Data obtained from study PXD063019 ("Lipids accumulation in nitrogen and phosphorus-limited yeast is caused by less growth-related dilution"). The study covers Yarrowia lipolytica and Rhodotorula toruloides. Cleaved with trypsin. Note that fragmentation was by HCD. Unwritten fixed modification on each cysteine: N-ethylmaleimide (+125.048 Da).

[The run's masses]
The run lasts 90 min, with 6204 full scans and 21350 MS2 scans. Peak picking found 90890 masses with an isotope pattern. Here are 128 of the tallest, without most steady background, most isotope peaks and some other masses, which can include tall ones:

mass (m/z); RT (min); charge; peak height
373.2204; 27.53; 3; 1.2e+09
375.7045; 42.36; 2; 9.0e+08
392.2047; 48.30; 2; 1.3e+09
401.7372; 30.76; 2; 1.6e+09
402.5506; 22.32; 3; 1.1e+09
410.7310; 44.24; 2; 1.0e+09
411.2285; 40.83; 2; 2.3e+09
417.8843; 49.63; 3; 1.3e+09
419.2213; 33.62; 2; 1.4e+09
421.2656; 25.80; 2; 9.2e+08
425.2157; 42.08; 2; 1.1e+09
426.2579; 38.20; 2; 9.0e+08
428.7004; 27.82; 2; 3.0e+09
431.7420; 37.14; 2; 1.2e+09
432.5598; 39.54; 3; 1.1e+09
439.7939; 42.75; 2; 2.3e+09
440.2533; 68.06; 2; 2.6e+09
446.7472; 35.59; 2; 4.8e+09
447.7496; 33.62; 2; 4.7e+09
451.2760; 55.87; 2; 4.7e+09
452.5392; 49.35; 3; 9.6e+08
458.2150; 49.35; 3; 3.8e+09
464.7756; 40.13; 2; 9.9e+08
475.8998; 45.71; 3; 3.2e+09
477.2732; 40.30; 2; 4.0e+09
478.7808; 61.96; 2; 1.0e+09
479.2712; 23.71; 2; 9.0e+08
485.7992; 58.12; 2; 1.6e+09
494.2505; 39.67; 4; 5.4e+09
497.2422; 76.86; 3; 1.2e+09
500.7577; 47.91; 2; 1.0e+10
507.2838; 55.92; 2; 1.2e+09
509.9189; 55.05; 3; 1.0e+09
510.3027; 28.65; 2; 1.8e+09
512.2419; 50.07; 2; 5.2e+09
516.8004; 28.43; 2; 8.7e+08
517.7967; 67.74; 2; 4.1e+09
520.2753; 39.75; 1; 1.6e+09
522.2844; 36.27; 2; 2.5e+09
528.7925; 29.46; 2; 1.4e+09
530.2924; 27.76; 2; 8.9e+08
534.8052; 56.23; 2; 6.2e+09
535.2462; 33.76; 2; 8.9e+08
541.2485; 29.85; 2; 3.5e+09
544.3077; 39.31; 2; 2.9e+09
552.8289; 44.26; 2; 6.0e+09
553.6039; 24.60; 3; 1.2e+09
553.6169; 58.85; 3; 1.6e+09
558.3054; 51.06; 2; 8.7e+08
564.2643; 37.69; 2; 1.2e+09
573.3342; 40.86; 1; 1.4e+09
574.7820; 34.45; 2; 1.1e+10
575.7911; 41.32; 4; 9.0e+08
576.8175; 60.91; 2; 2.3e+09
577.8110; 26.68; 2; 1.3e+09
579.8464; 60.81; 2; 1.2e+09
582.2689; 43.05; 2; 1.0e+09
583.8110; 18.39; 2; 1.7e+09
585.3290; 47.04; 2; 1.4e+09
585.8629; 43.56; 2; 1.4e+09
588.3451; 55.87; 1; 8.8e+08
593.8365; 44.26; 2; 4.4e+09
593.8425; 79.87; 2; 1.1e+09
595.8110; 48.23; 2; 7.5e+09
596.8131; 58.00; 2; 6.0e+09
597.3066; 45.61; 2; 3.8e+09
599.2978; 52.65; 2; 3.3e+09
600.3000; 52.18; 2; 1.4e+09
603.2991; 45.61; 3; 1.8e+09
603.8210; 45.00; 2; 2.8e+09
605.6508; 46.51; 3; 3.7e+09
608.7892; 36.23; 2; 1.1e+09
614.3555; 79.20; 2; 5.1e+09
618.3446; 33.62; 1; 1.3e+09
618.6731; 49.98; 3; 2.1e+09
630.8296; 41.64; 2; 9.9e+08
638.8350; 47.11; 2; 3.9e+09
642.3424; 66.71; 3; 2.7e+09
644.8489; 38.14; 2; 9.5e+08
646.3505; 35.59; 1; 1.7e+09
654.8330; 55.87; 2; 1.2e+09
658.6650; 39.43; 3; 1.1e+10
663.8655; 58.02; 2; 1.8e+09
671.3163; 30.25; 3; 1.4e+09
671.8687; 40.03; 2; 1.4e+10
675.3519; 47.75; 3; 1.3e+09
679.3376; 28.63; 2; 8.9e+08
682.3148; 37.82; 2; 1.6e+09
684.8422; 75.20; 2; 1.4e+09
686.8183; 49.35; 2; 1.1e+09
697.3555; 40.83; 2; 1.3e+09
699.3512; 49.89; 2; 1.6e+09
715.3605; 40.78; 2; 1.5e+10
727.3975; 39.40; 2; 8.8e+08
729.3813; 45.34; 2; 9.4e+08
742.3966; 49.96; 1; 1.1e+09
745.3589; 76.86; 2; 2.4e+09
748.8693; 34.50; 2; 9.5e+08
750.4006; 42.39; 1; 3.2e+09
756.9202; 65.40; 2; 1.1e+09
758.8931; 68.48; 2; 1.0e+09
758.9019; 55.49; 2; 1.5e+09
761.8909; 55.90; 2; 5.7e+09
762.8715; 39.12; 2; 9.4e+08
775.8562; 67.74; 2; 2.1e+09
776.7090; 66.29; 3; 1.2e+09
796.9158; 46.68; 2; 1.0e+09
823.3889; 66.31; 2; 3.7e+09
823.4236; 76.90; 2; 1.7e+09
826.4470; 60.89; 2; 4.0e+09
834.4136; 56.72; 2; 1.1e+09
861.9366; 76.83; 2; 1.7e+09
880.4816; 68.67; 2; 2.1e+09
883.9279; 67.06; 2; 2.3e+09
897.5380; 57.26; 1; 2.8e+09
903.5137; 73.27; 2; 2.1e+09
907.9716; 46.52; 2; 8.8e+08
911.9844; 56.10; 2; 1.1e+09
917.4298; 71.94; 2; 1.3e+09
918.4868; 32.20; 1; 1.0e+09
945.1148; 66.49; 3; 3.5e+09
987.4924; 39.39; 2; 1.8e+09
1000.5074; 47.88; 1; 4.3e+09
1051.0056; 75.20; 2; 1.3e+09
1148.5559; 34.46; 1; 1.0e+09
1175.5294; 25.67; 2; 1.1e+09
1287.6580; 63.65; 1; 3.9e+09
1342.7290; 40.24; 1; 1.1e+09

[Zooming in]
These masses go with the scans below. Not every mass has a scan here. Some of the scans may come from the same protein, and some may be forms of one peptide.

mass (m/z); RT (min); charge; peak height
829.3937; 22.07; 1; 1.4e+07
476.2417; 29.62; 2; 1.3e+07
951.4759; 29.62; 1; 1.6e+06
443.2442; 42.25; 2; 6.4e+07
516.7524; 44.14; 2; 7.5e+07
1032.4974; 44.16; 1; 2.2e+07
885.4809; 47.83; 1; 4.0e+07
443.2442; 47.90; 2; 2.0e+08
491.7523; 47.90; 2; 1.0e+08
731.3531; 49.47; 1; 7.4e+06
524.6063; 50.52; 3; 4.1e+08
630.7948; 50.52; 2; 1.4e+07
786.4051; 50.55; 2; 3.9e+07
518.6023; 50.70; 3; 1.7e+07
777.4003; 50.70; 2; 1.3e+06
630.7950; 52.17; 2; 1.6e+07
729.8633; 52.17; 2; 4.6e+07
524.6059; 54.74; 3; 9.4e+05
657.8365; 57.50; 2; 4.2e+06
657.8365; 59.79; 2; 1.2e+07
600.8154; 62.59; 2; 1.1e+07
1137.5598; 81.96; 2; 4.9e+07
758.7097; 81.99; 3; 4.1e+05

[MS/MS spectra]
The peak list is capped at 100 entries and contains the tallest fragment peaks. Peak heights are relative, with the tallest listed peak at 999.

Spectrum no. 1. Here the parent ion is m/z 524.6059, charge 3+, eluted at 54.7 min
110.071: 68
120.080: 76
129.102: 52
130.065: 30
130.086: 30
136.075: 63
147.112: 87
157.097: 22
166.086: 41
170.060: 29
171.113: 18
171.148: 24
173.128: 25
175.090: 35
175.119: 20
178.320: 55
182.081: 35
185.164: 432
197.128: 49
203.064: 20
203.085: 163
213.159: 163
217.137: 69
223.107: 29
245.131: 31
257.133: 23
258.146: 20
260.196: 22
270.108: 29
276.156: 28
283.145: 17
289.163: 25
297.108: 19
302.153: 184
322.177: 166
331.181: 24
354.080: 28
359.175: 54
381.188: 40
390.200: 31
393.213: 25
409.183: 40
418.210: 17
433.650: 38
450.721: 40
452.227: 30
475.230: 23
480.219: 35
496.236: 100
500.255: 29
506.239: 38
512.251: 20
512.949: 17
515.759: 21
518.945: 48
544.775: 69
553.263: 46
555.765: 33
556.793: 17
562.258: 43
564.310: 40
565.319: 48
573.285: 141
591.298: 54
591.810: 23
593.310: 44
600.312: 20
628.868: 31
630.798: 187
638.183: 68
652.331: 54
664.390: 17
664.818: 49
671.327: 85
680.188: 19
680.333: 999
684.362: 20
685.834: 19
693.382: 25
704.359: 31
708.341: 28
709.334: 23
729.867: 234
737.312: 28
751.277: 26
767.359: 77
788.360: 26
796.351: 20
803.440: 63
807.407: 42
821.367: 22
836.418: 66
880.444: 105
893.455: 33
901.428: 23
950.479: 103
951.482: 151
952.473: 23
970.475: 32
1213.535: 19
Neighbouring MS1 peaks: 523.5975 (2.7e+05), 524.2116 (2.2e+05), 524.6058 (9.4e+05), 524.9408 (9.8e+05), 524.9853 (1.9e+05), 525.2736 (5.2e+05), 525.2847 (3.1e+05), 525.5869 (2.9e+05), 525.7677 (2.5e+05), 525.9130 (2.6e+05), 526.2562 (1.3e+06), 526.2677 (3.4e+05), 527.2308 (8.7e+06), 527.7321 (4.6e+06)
Labelled peaks: y1 +K = 147.112; y2 +E = 276.156; y3 +N = 390.200; y4 +Y = 553.263; y5 +V = 652.331; y6 +D = 767.359; y7 +I = 880.444; y8 +A = 951.482; y9++ +H = 544.775; y10++ +G = 573.285; y11++ +D = 630.798; y12++ +V = 680.333; y13++ +V = 729.867; b2 +LV = 213.159; b11++ = 591.810; y1-H2O = 129.102; y1-NH3 = 130.086; y2-H2O = 258.146; y12-H2O++ = 671.327; a2 = 185.164; internal-VDGH = 409.183; imm H = 110.071; imm Y = 136.075
Peptide call: LVVDGHAIDVYNEK
Match probability: 99%
Runners-up: none close
From: Glyceraldehyde-3-phosphate dehydrogenase (FGENESH: predicted gene_13.158, A0A0K3CP51)

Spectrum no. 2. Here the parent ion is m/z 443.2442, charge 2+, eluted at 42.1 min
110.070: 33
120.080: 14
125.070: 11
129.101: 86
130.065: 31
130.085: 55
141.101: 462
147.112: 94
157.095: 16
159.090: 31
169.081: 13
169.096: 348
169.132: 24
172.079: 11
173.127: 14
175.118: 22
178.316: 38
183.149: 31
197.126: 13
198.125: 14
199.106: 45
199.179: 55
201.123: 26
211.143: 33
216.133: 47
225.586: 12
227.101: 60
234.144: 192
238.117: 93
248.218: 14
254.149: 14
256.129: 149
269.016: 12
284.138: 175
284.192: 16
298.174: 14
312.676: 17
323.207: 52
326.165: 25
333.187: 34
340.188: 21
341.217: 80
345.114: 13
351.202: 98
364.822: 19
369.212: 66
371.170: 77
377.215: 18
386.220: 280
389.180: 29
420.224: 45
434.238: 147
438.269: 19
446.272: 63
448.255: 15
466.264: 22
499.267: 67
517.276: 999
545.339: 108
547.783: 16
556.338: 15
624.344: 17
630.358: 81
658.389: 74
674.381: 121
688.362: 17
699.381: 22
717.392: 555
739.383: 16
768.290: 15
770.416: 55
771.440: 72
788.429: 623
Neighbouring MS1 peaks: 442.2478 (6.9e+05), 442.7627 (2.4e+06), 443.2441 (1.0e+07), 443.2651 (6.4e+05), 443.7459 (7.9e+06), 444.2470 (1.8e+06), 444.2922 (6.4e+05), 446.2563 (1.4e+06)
Labelled peaks: y1 +K = 147.112; y2 +S = 234.144; y3 +W = 420.224; y4 +P = 517.276; y5 +I = 630.358; y6 +S = 717.392; y7 +A = 788.429; b2 +PA = 169.096; b3 +S = 256.129; b4 +I = 369.212; b5 +P = 466.264; b7 +WS = 739.383; y1-H2O = 129.101; y1-NH3 = 130.085; y2-H2O = 216.133; y4-H2O = 499.267; y6-H2O = 699.381; y7-H2O = 770.416; b3-H2O = 238.117; b4-H2O = 351.202; b5-H2O = 448.255; a2 = 141.101; a4 = 341.217; a5 = 438.269; parent-H2O++ = 434.238; internal-SI-CO = 173.127; internal-IP-CO = 183.149; internal-SI = 201.123; internal-IP = 211.143; internal-PW = 284.138; internal-SIP = 298.174; internal-PWS = 371.170; imm W = 159.090
Peptide call: PASIPWSK
Match probability: 99%
Runners-up: none close
From: Glyceraldehyde-3-phosphate dehydrogenase (FGENESH: predicted gene_13.158, A0A0K3CP51)

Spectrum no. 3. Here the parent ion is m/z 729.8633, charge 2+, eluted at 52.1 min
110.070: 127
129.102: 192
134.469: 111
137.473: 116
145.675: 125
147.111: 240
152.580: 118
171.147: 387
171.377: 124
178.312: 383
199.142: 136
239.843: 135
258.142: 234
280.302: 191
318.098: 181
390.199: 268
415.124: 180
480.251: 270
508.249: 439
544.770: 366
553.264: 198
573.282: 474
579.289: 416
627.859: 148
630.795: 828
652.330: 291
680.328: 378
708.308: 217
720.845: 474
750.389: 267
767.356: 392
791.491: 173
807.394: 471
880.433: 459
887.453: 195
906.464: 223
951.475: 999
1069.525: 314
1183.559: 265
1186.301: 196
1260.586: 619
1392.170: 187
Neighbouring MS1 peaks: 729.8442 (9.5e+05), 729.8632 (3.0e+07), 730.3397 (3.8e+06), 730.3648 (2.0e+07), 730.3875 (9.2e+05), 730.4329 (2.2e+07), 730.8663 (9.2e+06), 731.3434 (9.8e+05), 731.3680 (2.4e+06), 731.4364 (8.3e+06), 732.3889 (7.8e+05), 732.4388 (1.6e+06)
Relative to scan 1, this peptide measures about 113.08 Da lighter. The peaks in common include that scan's y5, y6, y7, y8, y9++, y10++, y11++ and y12++.
Labelled peaks: y1 +K = 147.111; y3 +NE = 390.199; y4 +Y = 553.264; y5 +V = 652.330; y6 +D = 767.356; y7 +I = 880.433; y8 +A = 951.475; y9++ +H = 544.770; y10++ +G = 573.282; y11 +D = 1260.586; y11++ = 630.795; y12++ +V = 680.328; b2 +VV = 199.142; b5 +DGH = 508.249; b6 +A = 579.289; b8 +ID = 807.394; b9 +V = 906.464; b10 +Y = 1069.525; b11 +N = 1183.559; y1-H2O = 129.102; y2-H2O = 258.142; a2 = 171.147; a5 = 480.251; imm H = 110.070
Peptide call: VVDGHAIDVYNEK
Match probability: 99%
Runners-up: none close
From: Glyceraldehyde-3-phosphate dehydrogenase (FGENESH: predicted gene_13.158, A0A0K3CP51)

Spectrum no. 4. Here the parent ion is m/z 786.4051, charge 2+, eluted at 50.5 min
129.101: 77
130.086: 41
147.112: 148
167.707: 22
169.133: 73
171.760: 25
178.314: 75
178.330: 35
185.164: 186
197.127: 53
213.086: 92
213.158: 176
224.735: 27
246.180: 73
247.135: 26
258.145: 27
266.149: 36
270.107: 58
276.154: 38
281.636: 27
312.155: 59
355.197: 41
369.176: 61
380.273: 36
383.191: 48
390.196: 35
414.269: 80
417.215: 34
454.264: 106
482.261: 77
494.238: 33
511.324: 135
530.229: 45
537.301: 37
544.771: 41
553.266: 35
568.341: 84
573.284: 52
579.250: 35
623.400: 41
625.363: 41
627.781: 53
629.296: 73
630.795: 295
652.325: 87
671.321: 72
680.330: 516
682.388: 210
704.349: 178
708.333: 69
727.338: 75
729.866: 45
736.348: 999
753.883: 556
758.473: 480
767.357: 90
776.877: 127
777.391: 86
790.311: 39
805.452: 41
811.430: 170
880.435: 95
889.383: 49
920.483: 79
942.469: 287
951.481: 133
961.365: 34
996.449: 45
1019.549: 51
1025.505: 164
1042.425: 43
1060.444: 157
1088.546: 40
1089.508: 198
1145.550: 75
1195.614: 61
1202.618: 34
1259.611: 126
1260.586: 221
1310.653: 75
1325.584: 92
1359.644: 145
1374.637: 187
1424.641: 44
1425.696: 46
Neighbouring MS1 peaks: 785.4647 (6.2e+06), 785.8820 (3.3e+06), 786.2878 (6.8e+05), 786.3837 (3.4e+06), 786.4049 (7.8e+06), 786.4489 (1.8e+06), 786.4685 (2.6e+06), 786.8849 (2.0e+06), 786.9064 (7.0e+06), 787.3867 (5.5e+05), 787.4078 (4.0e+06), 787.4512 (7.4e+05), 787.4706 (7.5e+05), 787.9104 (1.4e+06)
The same neutral mass as scan 1, at another charge, but 4 min earlier. Recurring here: that scan's y6, y7, y8, y9++, y10++, y11++, y12++ and y13++.
Labelled peaks: y1 +K = 147.112; y2 +E = 276.154; y3 +N = 390.196; y4 +Y = 553.266; y5 +V = 652.325; y6 +D = 767.357; y7 +I = 880.435; y8 +A = 951.481; y9 +H = 1088.546; y9++ = 544.771; y10 +G = 1145.550; y10++ = 573.284; y11 +D = 1260.586; y11++ = 630.795; y12 +V = 1359.644; y12++ = 680.330; y13++ +V = 729.866; b2 +LV = 213.158; b8 = 805.452; b9 +D = 920.483; b10 +V = 1019.549; b13 +YNE = 1425.696; y1-H2O = 129.101; y1-NH3 = 130.086; y2-H2O = 258.145; y12-H2O++ = 671.321; b13-H2O++ = 704.349; a2 = 185.164; parent-H2O++ = 777.391
Peptide call: LVVDGHAIDVYNEK
Match probability: 99%
Runners-up: none close
From: Glyceraldehyde-3-phosphate dehydrogenase (FGENESH: predicted gene_13.158, A0A0K3CP51)

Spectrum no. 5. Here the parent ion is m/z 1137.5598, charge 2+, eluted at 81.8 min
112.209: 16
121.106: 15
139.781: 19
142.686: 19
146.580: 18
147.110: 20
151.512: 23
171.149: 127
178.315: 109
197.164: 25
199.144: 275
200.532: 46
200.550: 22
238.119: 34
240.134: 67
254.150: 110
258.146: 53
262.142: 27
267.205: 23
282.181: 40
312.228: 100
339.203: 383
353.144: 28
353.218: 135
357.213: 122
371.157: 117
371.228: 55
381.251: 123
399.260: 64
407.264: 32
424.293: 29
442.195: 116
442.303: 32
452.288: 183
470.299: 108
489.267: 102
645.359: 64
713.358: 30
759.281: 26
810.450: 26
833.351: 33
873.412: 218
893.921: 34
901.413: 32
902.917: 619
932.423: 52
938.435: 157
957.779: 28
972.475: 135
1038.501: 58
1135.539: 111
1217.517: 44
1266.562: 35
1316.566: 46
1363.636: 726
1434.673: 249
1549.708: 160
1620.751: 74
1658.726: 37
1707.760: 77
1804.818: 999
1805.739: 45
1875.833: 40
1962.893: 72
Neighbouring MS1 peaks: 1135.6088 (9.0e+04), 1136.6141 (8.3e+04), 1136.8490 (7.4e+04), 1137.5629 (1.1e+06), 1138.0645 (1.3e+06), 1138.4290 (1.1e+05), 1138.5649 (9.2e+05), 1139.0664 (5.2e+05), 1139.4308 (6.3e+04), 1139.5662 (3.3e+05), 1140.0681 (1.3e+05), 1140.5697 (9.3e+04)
Labelled peaks: y1 +K = 147.110; y2 +D = 262.142; y4 +NL = 489.267; y6 +GV = 645.359; y7 +C = 873.412; y8 +V = 972.475; y9 +Y = 1135.539; y10 +M = 1266.562; y11 +P = 1363.636; y12 +A = 1434.673; y13 +D = 1549.708; y14 +A = 1620.751; y15 +S = 1707.760; y16 +P = 1804.818; y16++ = 902.917; y17 +A = 1875.833; y17++ = 938.435; y18 +S = 1962.893; y19++ +I = 1038.501; b2 +VV = 199.144; b3 +I = 312.228; b4 +S = 399.260; b5 +A = 470.299; y3-H2O = 357.213; y16-H2O++ = 893.921; b4-H2O = 381.251; b5-H2O = 452.288; a2 = 171.149; a5 = 442.303; internal-PSAD = 371.157; internal-VISA = 371.228; internal-PSADA = 442.195
Peptide call: VVISAPSADAPMYVCGVNLDK
Match probability: 99%
Runners-up: none close
From: Glyceraldehyde-3-phosphate dehydrogenase (FGENESH: predicted gene_13.158, A0A0K3CP51)

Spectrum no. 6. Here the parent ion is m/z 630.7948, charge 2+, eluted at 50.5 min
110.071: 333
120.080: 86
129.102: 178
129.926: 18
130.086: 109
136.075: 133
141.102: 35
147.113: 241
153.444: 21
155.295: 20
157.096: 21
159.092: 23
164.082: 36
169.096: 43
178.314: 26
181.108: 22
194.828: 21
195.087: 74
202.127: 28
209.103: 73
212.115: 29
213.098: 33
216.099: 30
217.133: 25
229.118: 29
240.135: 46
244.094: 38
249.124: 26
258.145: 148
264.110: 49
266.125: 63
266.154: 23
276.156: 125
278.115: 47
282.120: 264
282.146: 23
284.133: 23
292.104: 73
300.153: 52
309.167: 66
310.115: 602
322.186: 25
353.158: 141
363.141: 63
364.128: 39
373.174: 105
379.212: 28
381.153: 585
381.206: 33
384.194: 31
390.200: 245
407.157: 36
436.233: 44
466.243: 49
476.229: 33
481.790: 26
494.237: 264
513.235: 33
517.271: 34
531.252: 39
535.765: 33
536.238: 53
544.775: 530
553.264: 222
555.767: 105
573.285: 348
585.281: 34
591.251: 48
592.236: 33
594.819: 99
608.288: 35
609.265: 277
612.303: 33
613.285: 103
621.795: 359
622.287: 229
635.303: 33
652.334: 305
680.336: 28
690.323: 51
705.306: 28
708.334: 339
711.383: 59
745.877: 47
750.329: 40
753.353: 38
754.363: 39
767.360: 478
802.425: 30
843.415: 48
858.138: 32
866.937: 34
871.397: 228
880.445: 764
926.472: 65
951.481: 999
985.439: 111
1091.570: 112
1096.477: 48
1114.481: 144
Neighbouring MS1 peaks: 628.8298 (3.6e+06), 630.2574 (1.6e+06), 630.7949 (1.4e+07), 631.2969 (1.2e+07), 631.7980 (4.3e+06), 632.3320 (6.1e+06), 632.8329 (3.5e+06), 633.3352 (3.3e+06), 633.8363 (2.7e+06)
Relative to scan 3, the neutral mass is about 198.14 Da lighter. Recurring here: that scan's y3, y4, y5, y6, y7, y8, y9++ and y10++. Moved by the same mass: that scan's b5 to 310.115 (b3 here), b6 to 381.153 (b4 here), b8 to 609.265 (b6 here), b9 to 708.334 (b7 here), b10 to 871.397 (b8 here).
Labelled peaks: y1 +K = 147.113; y2 +E = 276.156; y3 +N = 390.200; y4 +Y = 553.264; y5 +V = 652.334; y6 +D = 767.360; y7 +I = 880.445; y8 +A = 951.481; y9++ +H = 544.775; y10++ +G = 573.285; b3 +DGH = 310.115; b4 +A = 381.153; b5 +I = 494.237; b6 +D = 609.265; b7 +V = 708.334; b8 +Y = 871.397; b9 +N = 985.439; b10 +E = 1114.481; y1-H2O = 129.102; y1-NH3 = 130.086; y2-H2O = 258.145; y3-NH3 = 373.174; y4-NH3 = 536.238; y5-NH3 = 635.303; y6-NH3 = 750.329; y9-H2O++ = 535.765; b3-H2O = 292.104; b4-H2O = 363.141; b5-H2O = 476.229; b6-H2O = 591.251; b7-H2O = 690.323; b10-H2O = 1096.477; a3 = 282.120; a4 = 353.158; a5 = 466.243; a7 = 680.336; parent-H2O++ = 621.795; parent-NH3++ = 622.287; internal-HA-CO = 181.108; internal-GH = 195.087; internal-HA = 209.103; internal-NE-CO = 216.099; internal-ID = 229.118; internal-NE = 244.094; internal-GHA = 266.125; internal-YN = 278.115; internal-HAI = 322.186; internal-GHAI = 379.212; internal-YNE = 407.157; imm H = 110.071; imm Y = 136.075
Peptide call: DGHAIDVYNEK
Match probability: 99%
Runners-up: none close
From: Glyceraldehyde-3-phosphate dehydrogenase (FGENESH: predicted gene_13.158, A0A0K3CP51)

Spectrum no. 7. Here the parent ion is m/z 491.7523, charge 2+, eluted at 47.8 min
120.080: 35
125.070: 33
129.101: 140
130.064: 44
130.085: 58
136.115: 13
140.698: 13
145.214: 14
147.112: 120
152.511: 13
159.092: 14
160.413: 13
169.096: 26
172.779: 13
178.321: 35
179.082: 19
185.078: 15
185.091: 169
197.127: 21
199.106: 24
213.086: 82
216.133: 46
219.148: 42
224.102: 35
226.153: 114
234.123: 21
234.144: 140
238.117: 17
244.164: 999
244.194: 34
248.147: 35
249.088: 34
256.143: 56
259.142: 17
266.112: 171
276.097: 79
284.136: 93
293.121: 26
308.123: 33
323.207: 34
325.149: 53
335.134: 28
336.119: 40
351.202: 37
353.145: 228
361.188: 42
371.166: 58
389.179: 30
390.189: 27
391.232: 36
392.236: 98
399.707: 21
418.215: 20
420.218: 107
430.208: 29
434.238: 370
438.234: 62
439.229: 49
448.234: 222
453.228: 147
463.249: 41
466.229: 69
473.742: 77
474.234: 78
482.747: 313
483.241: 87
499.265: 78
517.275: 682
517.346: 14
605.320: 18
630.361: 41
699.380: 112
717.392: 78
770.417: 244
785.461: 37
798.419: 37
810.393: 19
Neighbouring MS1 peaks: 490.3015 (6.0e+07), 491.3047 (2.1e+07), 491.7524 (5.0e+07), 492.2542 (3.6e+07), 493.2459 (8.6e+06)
Against scan 2, this peptide measures about 97.02 Da heavier. Shared peaks include scan 2's y1, y2, y3, y4 and y5. Moved by the same mass: that scan's b3 to 353.145 (b4 here), b4 to 466.229 (b5 here).
Labelled peaks: y1 +K = 147.112; y2 +S = 234.144; y3 +W = 420.218; y4 +P = 517.275; y4++ = 259.142; y5 +I = 630.361; y6 +S[Dehydrated] = 699.380; y7 +A = 770.417; y8++ +P = 434.238; b2 +DP = 213.086; b4 +AS[Dehydrated] = 353.145; b5 +I = 466.229; y1-H2O = 129.101; y1-NH3 = 130.085; y2-H2O = 216.133; y4-H2O = 499.265; b3-H2O = 266.112; b4-H2O = 335.134; a2 = 185.091; a4 = 325.149; a5 = 438.234; parent-H2O++ = 482.747; parent-NH3++ = 483.241; internal-PA = 169.096; internal-PAS[Dehydrated] = 238.117; internal-PW-CO = 256.143; internal-PW = 284.136; internal-PAS[Dehydrated]I = 351.202; imm W = 159.092
Peptide call: DPAS[Dehydrated]IPWSK
Match probability: 55%
Runners-up: anything else 45%
From: Glyceraldehyde-3-phosphate dehydrogenase (FGENESH: predicted gene_13.158, A0A0K3CP51), if the peptide is right

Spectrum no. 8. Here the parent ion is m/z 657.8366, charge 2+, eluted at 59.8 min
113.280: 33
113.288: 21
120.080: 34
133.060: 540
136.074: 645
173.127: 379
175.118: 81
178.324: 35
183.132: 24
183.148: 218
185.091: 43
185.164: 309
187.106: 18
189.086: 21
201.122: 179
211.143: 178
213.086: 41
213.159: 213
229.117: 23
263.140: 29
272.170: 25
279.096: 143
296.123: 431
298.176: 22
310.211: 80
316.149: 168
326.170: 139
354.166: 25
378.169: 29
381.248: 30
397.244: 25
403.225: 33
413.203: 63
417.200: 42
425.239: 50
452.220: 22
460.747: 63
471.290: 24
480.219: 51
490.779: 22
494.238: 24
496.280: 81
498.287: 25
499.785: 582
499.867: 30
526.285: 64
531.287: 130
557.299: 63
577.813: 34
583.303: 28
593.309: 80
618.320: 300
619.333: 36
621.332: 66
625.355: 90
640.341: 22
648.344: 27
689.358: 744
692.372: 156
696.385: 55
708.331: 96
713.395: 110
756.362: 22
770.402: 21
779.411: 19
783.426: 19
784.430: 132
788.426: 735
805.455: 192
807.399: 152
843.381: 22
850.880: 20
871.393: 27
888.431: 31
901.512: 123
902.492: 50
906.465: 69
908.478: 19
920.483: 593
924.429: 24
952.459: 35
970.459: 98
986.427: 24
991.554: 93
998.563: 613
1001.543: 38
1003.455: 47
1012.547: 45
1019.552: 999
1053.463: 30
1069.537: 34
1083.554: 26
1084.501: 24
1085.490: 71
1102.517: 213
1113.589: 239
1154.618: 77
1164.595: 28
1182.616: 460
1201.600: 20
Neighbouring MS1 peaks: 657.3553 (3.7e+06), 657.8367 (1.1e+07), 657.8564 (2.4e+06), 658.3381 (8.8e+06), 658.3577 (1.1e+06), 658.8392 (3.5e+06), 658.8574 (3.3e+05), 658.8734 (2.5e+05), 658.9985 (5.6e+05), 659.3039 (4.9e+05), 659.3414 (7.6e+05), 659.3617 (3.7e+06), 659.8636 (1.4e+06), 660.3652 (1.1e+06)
Against scan 4, the neutral mass is about 257.14 Da lighter. The peaks in common include scan 4's b2, b8, b9 and b10. Moved by the same mass: that scan's y3 to 133.060 (y1 here), y4 to 296.123 (y2 here), y10 to 888.431 (y8 here), y11 to 1003.455 (y9 here), y12 to 1102.517 (y10 here).
Labelled peaks: y1 +N = 133.060; y2 +Y = 296.123; y8 = 888.431; y9 +D = 1003.455; y10 +V = 1102.517; y11 +V = 1201.600; b2 +LV = 213.159; b6 = 621.332; b7 +A = 692.372; b8 +I = 805.455; b8++ = 403.225; b9 +D = 920.483; b9++ = 460.747; b10 +V = 1019.552; b11 +Y = 1182.616; y2-NH3 = 279.096; y3-NH3 = 378.169; y8-NH3 = 871.393; y9-NH3 = 986.427; y10-H2O = 1084.501; y10-NH3 = 1085.490; b10-H2O = 1001.543; b11-H2O = 1164.595; a2 = 185.164; a10 = 991.554; a11 = 1154.618; internal-ID-CO = 201.122; internal-ID = 229.117; internal-VY = 263.140; imm Y = 136.074
Peptide call: LVVDGHAIDVYN
Match probability: 99%
Runners-up: none close
From: Glyceraldehyde-3-phosphate dehydrogenase (FGENESH: predicted gene_13.158, A0A0K3CP51)

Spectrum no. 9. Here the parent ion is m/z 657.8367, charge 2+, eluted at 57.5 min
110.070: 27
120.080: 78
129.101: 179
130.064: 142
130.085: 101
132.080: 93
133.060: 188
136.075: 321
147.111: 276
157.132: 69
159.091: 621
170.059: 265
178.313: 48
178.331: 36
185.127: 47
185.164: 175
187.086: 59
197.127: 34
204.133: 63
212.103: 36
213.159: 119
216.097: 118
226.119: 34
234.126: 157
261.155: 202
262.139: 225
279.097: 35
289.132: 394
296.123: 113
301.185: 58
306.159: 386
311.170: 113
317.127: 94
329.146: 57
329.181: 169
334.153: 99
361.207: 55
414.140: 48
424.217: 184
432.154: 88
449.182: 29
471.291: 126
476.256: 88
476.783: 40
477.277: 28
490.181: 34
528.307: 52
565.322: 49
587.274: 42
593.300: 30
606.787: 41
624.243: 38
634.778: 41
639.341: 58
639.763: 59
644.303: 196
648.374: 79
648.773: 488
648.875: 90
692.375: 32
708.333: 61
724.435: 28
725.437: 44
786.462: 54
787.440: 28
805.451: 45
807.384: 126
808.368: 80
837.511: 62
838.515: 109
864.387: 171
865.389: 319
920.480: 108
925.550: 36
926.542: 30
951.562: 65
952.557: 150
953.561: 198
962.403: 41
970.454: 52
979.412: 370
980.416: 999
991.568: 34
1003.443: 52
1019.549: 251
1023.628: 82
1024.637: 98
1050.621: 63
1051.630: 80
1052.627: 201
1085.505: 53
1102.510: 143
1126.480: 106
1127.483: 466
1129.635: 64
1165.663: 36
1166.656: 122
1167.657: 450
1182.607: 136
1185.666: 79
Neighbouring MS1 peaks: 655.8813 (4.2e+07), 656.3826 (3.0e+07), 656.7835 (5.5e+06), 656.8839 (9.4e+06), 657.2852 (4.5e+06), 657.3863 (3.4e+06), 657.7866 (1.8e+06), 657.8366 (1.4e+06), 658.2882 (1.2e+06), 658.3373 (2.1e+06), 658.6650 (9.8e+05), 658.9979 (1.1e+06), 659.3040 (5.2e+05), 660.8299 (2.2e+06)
Same precursor as scan 8, but 2 min earlier. Shared peaks include scan 8's b8, b9, b10, b11, y1, y2, y9 and y10.
Labelled peaks: y1 +N = 133.060; y2 +Y = 296.123; y9 = 1003.443; y10 +V = 1102.510; b2 +LV = 213.159; b6++ = 311.170; b7 +A = 692.375; b8 +I = 805.451; b9 +D = 920.480; b10 +V = 1019.549; b11 +Y = 1182.607; y2-NH3 = 279.097; b8-H2O = 787.440; a2 = 185.164; imm H = 110.070; imm Y = 136.075
Peptide call: LVVDGHAIDVYN
Match probability: 85%
Runners-up: anything else 15%
From: Glyceraldehyde-3-phosphate dehydrogenase (FGENESH: predicted gene_13.158, A0A0K3CP51)

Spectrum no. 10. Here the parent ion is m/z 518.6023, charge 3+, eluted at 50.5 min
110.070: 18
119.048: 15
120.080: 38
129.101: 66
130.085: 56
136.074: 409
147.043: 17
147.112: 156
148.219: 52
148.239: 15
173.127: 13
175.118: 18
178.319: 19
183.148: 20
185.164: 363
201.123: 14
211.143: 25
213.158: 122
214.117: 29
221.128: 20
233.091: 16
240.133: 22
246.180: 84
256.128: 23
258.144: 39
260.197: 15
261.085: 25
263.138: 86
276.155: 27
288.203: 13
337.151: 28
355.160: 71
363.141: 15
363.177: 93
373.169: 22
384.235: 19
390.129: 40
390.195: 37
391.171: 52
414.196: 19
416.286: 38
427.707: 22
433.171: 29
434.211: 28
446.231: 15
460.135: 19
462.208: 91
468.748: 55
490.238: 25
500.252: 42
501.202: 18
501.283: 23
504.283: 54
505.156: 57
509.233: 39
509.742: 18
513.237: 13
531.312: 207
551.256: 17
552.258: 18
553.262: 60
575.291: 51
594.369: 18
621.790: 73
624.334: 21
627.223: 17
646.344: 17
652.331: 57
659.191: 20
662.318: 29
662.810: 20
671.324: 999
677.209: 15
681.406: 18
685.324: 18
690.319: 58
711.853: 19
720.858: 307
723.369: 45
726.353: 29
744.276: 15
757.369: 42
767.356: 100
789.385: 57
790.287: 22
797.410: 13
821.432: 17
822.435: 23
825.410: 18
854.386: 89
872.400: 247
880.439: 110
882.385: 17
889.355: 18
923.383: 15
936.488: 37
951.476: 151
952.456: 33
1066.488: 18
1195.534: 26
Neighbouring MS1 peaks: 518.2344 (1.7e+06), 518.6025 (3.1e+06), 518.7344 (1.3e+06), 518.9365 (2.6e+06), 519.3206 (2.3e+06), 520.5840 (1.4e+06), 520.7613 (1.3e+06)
Compared with scan 4, this peptide measures about 18.01 Da lighter. Recurring here: scan 4's y1, y2, y3, y4, y5, y6, y7 and y8. Shifted by that mass, divided by the ion's charge: scan 4's y11++ to 621.790, y12++ to 671.324, y13++ to 720.858.
Labelled peaks: y1 +K = 147.112; y2 +E = 276.155; y3 +N = 390.195; y4 +Y = 553.262; y5 +V = 652.331; y6 +D = 767.356; y7 +I = 880.439; y8 +A = 951.476; y11++ +D[Dehydrated]GH = 621.790; y12++ +V = 671.324; y13++ +V = 720.858; b2 +LV = 213.158; y1-H2O = 129.101; y1-NH3 = 130.085; y2-H2O = 258.144; y3-NH3 = 373.169; y12-H2O++ = 662.318; y12-NH3++ = 662.810; y13-H2O++ = 711.853; a2 = 185.164; internal-VY = 263.138; internal-D[Dehydrated]GHA = 363.141; internal-VD[Dehydrated]GH = 391.171; imm H = 110.070; imm Y = 136.074
Peptide call: LVVD[Dehydrated]GHAIDVYNEK
Match probability: 85%
Runners-up: anything else 15%
From: Glyceraldehyde-3-phosphate dehydrogenase (FGENESH: predicted gene_13.158, A0A0K3CP51)

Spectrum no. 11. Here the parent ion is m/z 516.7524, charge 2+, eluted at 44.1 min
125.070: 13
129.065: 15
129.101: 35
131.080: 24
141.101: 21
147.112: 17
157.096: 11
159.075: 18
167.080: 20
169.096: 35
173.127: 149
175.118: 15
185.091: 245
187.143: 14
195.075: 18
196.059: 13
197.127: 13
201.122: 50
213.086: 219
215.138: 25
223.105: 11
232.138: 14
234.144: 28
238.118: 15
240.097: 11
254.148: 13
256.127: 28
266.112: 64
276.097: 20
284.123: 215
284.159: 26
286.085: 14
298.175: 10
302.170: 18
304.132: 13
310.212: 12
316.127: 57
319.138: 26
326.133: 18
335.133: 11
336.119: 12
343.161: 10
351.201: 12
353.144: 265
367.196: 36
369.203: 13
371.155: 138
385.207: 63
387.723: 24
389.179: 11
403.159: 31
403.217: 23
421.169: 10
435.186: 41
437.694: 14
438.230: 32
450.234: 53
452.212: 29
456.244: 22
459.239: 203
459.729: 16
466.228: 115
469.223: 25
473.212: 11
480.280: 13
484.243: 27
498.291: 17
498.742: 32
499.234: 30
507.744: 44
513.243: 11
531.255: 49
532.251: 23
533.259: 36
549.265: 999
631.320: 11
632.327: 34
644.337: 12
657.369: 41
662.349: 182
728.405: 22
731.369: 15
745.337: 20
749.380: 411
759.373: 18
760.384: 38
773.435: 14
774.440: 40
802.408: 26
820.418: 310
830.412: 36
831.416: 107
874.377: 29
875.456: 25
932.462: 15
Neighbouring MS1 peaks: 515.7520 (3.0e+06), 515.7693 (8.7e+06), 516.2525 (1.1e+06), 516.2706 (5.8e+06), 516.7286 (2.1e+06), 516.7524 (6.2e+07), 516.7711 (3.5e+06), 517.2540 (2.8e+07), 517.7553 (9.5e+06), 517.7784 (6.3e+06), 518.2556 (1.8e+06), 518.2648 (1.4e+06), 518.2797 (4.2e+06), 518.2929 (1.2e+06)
Labelled peaks: y1 +K = 147.112; y2 +S = 234.144; y3 +W[Dioxidation] = 452.212; y4 +P = 549.265; y5 +I = 662.349; y6 +S = 749.380; y7 +A = 820.418; y8++ +P = 459.239; b2 +DP = 213.086; b3 +A = 284.123; b4 +S = 371.155; b5 +I = 484.243; y1-H2O = 129.101; y3-NH3 = 435.186; y4-H2O = 531.255; y5-H2O = 644.337; y6-H2O = 731.369; y7-H2O = 802.408; y8-H2O++ = 450.234; b2-H2O = 195.075; b3-H2O = 266.112; b4-H2O = 353.144; b5-H2O = 466.228; a2 = 185.091; a3 = 256.127; a4 = 343.161; a5 = 456.244; parent-H2O++ = 507.744; internal-AS-CO = 131.080; internal-PA-CO = 141.101; internal-AS = 159.075; internal-PA = 169.096; internal-SI-CO = 173.127; internal-SI = 201.122; internal-SIP = 298.175; internal-PW[Dioxidation] = 316.127; internal-PW[Dioxidation]S = 403.159
Peptide call: DPASIPW[Dioxidation]SK
Match probability: 90%
Runners-up: none close
From: Glyceraldehyde-3-phosphate dehydrogenase (FGENESH: predicted gene_13.158, A0A0K3CP51)

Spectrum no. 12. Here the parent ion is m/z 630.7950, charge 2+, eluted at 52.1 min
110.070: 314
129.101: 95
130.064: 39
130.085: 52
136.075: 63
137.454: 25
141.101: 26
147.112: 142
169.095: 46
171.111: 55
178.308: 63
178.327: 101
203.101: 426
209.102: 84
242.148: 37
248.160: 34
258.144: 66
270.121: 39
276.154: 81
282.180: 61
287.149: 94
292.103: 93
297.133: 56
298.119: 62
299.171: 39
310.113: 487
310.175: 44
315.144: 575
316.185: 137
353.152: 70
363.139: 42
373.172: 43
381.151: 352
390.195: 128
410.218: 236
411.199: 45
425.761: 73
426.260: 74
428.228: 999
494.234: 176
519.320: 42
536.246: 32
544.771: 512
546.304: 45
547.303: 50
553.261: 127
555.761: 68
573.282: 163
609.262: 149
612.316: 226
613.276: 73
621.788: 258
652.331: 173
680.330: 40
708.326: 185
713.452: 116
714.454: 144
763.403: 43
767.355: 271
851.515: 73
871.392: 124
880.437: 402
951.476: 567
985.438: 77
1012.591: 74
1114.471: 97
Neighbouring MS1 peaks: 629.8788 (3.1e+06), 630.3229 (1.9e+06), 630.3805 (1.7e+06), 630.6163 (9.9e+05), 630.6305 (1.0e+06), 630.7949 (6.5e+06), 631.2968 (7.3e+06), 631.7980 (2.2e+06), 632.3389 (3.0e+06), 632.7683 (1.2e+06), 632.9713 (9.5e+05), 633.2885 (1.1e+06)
The same precursor as scan 6, but 2 min later. Shared peaks include that scan's y3, y4, y5, y6, y7, y8, y9++ and y10++.
Labelled peaks: y1 +K = 147.112; y2 +E = 276.154; y3 +N = 390.195; y4 +Y = 553.261; y5 +V = 652.331; y6 +D = 767.355; y7 +I = 880.437; y8 +A = 951.476; y9++ +H = 544.771; y10++ +G = 573.282; b3 +DGH = 310.113; b4 +A = 381.151; b5 +I = 494.234; b6 +D = 609.262; b7 +V = 708.326; b8 +Y = 871.392; b9 +N = 985.438; b10 +E = 1114.471; y1-H2O = 129.101; y1-NH3 = 130.085; y2-H2O = 258.144; y3-NH3 = 373.172; b3-H2O = 292.103; b4-H2O = 363.139; a7 = 680.330; parent-H2O++ = 621.788; internal-HA = 209.102; imm H = 110.070; imm Y = 136.075
Peptide call: DGHAIDVYNEK
Match probability: 99%
Runners-up: none close
From: Glyceraldehyde-3-phosphate dehydrogenase (FGENESH: predicted gene_13.158, A0A0K3CP51)

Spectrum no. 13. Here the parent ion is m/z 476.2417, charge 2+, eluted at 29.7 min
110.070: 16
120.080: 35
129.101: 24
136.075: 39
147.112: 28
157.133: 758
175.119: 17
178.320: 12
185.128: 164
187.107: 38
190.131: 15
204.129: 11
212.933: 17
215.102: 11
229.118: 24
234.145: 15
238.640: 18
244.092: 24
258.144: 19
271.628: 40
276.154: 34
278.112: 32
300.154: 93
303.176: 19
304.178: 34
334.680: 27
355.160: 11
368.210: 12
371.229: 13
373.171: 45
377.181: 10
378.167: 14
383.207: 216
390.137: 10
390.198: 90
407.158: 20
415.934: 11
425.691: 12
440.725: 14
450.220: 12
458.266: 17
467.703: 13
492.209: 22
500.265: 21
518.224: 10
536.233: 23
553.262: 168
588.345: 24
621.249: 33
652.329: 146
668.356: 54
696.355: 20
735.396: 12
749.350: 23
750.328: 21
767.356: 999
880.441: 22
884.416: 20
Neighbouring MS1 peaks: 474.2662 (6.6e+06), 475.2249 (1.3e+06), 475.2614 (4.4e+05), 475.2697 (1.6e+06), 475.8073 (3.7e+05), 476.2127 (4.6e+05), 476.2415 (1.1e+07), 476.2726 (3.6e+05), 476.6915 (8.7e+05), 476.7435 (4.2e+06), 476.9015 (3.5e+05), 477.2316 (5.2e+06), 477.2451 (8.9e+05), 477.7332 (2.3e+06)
Compared with scan 6, the neutral mass is about 309.11 Da lighter. Shared peaks include that scan's y1, y2, y3, y4, y5, y6 and y7. Shifted by that mass: scan 6's b5 to 185.128 (b2 here), b6 to 300.154 (b3 here).
Labelled peaks: y1 +K = 147.112; y2 +E = 276.154; y3 +N = 390.198; y4 +Y = 553.262; y5 +V = 652.329; y6 +D = 767.356; y7 +I = 880.441; y7++ = 440.725; b2 +AI = 185.128; b3 +D = 300.154; y1-H2O = 129.101; y2-H2O = 258.144; y3-NH3 = 373.171; y4-NH3 = 536.233; y6-H2O = 749.350; y6-NH3 = 750.328; a2 = 157.133; internal-DV-CO = 187.107; internal-DV = 215.102; internal-ID = 229.118; internal-NE = 244.092; internal-YN = 278.112; internal-VYN = 377.181; internal-DVY = 378.167; internal-YNE = 407.158; internal-DVYN = 492.209; imm Y = 136.075
Peptide call: AIDVYNEK
Match probability: 99%
Runners-up: none close
From: Glyceraldehyde-3-phosphate dehydrogenase (FGENESH: predicted gene_13.158, A0A0K3CP51)

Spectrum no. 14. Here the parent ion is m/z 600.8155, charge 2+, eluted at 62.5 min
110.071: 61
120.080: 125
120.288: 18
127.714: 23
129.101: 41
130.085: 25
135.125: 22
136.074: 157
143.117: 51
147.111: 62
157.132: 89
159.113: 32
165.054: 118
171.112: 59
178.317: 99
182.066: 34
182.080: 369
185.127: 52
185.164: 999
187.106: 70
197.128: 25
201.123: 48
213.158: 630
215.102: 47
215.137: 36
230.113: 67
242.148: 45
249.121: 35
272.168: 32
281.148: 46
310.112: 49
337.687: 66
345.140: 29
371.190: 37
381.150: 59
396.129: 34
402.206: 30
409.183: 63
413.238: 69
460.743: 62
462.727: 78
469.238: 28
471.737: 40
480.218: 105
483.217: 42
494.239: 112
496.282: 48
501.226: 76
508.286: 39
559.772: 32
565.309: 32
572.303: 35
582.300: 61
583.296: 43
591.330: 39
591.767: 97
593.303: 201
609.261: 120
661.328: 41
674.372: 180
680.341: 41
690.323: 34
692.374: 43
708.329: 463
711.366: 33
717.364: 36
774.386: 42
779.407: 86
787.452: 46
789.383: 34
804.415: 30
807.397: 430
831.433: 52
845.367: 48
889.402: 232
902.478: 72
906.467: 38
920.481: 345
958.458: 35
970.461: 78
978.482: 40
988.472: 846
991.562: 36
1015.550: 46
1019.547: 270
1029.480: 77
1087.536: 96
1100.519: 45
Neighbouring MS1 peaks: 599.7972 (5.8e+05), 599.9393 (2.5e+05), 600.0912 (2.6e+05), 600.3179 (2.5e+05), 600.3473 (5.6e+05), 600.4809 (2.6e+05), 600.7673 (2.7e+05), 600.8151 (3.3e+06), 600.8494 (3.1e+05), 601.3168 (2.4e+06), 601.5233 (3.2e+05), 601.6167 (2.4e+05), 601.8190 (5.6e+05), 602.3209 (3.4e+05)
Relative to scan 8, this peptide measures about 114.04 Da lighter. Recurring here: that scan's b2, b7, b9, b9++ and b10. Shifted by that mass: scan 8's y2 to 182.080 (y1 here), y9 to 889.402 (y8 here), y10 to 988.472 (y9 here), y11 to 1087.536 (y10 here).
Labelled peaks: y1 +Y = 182.080; y2 +V = 281.148; y8 = 889.402; y9 +V = 988.472; y10 +V = 1087.536; b2 +LV = 213.158; b7 = 692.374; b9 +ID = 920.481; b9++ = 460.743; b10 +V = 1019.547; y9-H2O = 970.461; b7-H2O++ = 337.687; b8-H2O = 787.452; b9-H2O = 902.478; a2 = 185.164; internal-AI-CO = 157.132; internal-AI = 185.127; internal-VD-CO = 187.106; internal-VD = 215.102; internal-DGH = 310.112; internal-VVDG = 371.190; internal-DGHA = 381.150; internal-VDGH = 409.183; imm H = 110.071; imm Y = 136.074
Peptide call: LVVDGHAIDVY
Match probability: 85%
Runners-up: LVVDGHADIVY 10%
Two adjacent residues could be the other way round.
From: Glyceraldehyde-3-phosphate dehydrogenase (FGENESH: predicted gene_13.158, A0A0K3CP51)

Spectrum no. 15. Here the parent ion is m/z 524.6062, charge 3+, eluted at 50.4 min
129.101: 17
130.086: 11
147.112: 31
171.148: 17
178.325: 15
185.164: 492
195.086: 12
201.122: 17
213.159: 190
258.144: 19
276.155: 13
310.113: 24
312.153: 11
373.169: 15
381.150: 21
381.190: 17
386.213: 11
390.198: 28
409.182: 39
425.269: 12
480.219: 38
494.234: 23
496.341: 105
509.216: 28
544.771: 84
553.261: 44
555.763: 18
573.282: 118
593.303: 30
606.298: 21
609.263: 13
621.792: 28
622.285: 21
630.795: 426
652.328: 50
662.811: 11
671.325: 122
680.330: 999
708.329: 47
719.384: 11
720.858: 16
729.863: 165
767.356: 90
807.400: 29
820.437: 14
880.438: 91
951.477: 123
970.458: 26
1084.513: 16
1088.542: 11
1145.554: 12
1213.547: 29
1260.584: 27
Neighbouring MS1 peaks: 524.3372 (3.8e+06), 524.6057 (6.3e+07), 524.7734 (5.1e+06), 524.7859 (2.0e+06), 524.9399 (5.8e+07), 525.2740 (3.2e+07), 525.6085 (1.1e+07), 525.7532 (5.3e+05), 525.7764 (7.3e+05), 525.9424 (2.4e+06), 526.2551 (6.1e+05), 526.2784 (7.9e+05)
Same precursor as scan 1, but 4 min earlier. Shared peaks include that scan's y6, y7, y8, y9++, y10++, y11++, y12++ and y13++.
Labelled peaks: y1 +K = 147.112; y2 +E = 276.155; y3 +N = 390.198; y4 +Y = 553.261; y5 +V = 652.328; y6 +D = 767.356; y7 +I = 880.438; y8 +A = 951.477; y9 +H = 1088.542; y9++ = 544.771; y10 +G = 1145.554; y10++ = 573.282; y11 +D = 1260.584; y11++ = 630.795; y12++ +V = 680.330; y13++ +V = 729.863; b2 +LV = 213.159; y1-H2O = 129.101; y1-NH3 = 130.086; y2-H2O = 258.144; y3-NH3 = 373.169; y11-H2O++ = 621.792; y11-NH3++ = 622.285; y12-H2O++ = 671.325; y13-H2O++ = 720.858; a2 = 185.164; internal-GH = 195.086; internal-DGH = 310.113; internal-DGHA = 381.150; internal-VDGH = 409.182
Peptide call: LVVDGHAIDVYNEK
Match probability: 99%
Runners-up: none close
From: Glyceraldehyde-3-phosphate dehydrogenase (FGENESH: predicted gene_13.158, A0A0K3CP51)

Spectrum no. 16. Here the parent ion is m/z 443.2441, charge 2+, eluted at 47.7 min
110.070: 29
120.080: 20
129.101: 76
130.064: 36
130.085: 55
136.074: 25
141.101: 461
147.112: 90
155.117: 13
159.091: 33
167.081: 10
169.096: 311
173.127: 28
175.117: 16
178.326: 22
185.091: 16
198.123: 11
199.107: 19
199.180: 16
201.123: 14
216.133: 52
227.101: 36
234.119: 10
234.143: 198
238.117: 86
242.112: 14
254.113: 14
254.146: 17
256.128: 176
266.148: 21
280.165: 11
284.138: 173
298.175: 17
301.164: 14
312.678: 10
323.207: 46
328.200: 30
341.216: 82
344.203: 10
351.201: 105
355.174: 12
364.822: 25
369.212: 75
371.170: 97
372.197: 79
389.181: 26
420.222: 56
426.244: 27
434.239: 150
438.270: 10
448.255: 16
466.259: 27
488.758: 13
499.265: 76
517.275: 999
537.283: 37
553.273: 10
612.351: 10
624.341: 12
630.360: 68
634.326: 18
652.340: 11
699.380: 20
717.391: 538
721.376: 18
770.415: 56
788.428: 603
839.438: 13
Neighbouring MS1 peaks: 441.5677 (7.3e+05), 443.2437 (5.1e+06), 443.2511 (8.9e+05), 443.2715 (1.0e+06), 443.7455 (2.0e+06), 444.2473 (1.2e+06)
The same precursor as scan 2, but 6 min later. Shared peaks include that scan's b5, y1, y2, y3, y4, y5, y6 and y7.
Labelled peaks: y1 +K = 147.112; y2 +S = 234.143; y3 +W = 420.222; y4 +P = 517.275; y5 +I = 630.360; y6 +S = 717.391; y7 +A = 788.428; b2 +PA = 169.096; b3 +S = 256.128; b4 +I = 369.212; b5 +P = 466.259; b6 +W = 652.340; y1-H2O = 129.101; y1-NH3 = 130.085; y2-H2O = 216.133; y4-H2O = 499.265; y5-H2O = 612.351; y6-H2O = 699.380; y7-H2O = 770.415; b3-H2O = 238.117; b4-H2O = 351.201; b5-H2O = 448.255; b6-H2O = 634.326; a2 = 141.101; a4 = 341.216; a5 = 438.270; parent-H2O++ = 434.239; internal-SI-CO = 173.127; internal-SI = 201.123; internal-SIP-H2O = 280.165; internal-PW = 284.138; internal-SIP = 298.175; internal-PWS = 371.170; imm W = 159.091
Peptide call: PASIPWSK
Match probability: 99%
Runners-up: none close
From: Glyceraldehyde-3-phosphate dehydrogenase (FGENESH: predicted gene_13.158, A0A0K3CP51)

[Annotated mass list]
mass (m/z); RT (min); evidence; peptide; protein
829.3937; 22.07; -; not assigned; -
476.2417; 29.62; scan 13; AIDVYNEK; Glyceraldehyde-3-phosphate dehydrogenase (A0A0K3CP51)
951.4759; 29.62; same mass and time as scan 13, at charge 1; AIDVYNEK; Glyceraldehyde-3-phosphate dehydrogenase (A0A0K3CP51)
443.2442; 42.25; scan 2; PASIPWSK; Glyceraldehyde-3-phosphate dehydrogenase (A0A0K3CP51)
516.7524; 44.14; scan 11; DPASIPW[Dioxidation]SK; Glyceraldehyde-3-phosphate dehydrogenase (A0A0K3CP51)
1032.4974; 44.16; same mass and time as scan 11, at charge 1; DPASIPW[Dioxidation]SK; Glyceraldehyde-3-phosphate dehydrogenase (A0A0K3CP51)
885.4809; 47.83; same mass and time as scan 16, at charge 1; PASIPWSK; Glyceraldehyde-3-phosphate dehydrogenase (A0A0K3CP51)
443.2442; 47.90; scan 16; PASIPWSK; Glyceraldehyde-3-phosphate dehydrogenase (A0A0K3CP51)
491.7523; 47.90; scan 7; DPAS[Dehydrated]IPWSK (uncertain); Glyceraldehyde-3-phosphate dehydrogenase (A0A0K3CP51), if the peptide is right
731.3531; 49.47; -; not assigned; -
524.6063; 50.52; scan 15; LVVDGHAIDVYNEK; Glyceraldehyde-3-phosphate dehydrogenase (A0A0K3CP51)
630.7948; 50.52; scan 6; DGHAIDVYNEK; Glyceraldehyde-3-phosphate dehydrogenase (A0A0K3CP51)
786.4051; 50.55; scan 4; LVVDGHAIDVYNEK; Glyceraldehyde-3-phosphate dehydrogenase (A0A0K3CP51)
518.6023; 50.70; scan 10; LVVD[Dehydrated]GHAIDVYNEK; Glyceraldehyde-3-phosphate dehydrogenase (A0A0K3CP51)
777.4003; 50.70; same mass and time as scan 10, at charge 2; LVVD[Dehydrated]GHAIDVYNEK; Glyceraldehyde-3-phosphate dehydrogenase (A0A0K3CP51)
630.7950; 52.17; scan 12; DGHAIDVYNEK; Glyceraldehyde-3-phosphate dehydrogenase (A0A0K3CP51)
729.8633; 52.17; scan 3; VVDGHAIDVYNEK; Glyceraldehyde-3-phosphate dehydrogenase (A0A0K3CP51)
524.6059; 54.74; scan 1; LVVDGHAIDVYNEK; Glyceraldehyde-3-phosphate dehydrogenase (A0A0K3CP51)
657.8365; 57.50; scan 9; LVVDGHAIDVYN; Glyceraldehyde-3-phosphate dehydrogenase (A0A0K3CP51)
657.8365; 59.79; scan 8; LVVDGHAIDVYN; Glyceraldehyde-3-phosphate dehydrogenase (A0A0K3CP51)
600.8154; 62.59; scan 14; LVVDGHAIDVY; Glyceraldehyde-3-phosphate dehydrogenase (A0A0K3CP51)
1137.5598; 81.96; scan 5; VVISAPSADAPMYVCGVNLDK; Glyceraldehyde-3-phosphate dehydrogenase (A0A0K3CP51)
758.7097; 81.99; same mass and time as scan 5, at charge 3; VVISAPSADAPMYVCGVNLDK; Glyceraldehyde-3-phosphate dehydrogenase (A0A0K3CP51)

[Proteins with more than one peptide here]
- Scans 1, 2, 3, 4, 5, 6, 8, 9, 10, 11, 12, 13, 14, 15 and 16: 9 peptides of Glyceraldehyde-3-phosphate dehydrogenase (FGENESH: predicted gene_13.158, A0A0K3CP51). These scans cover residues 22-44 and 74-94 of its 296 residues. Scan 7 may belong here too.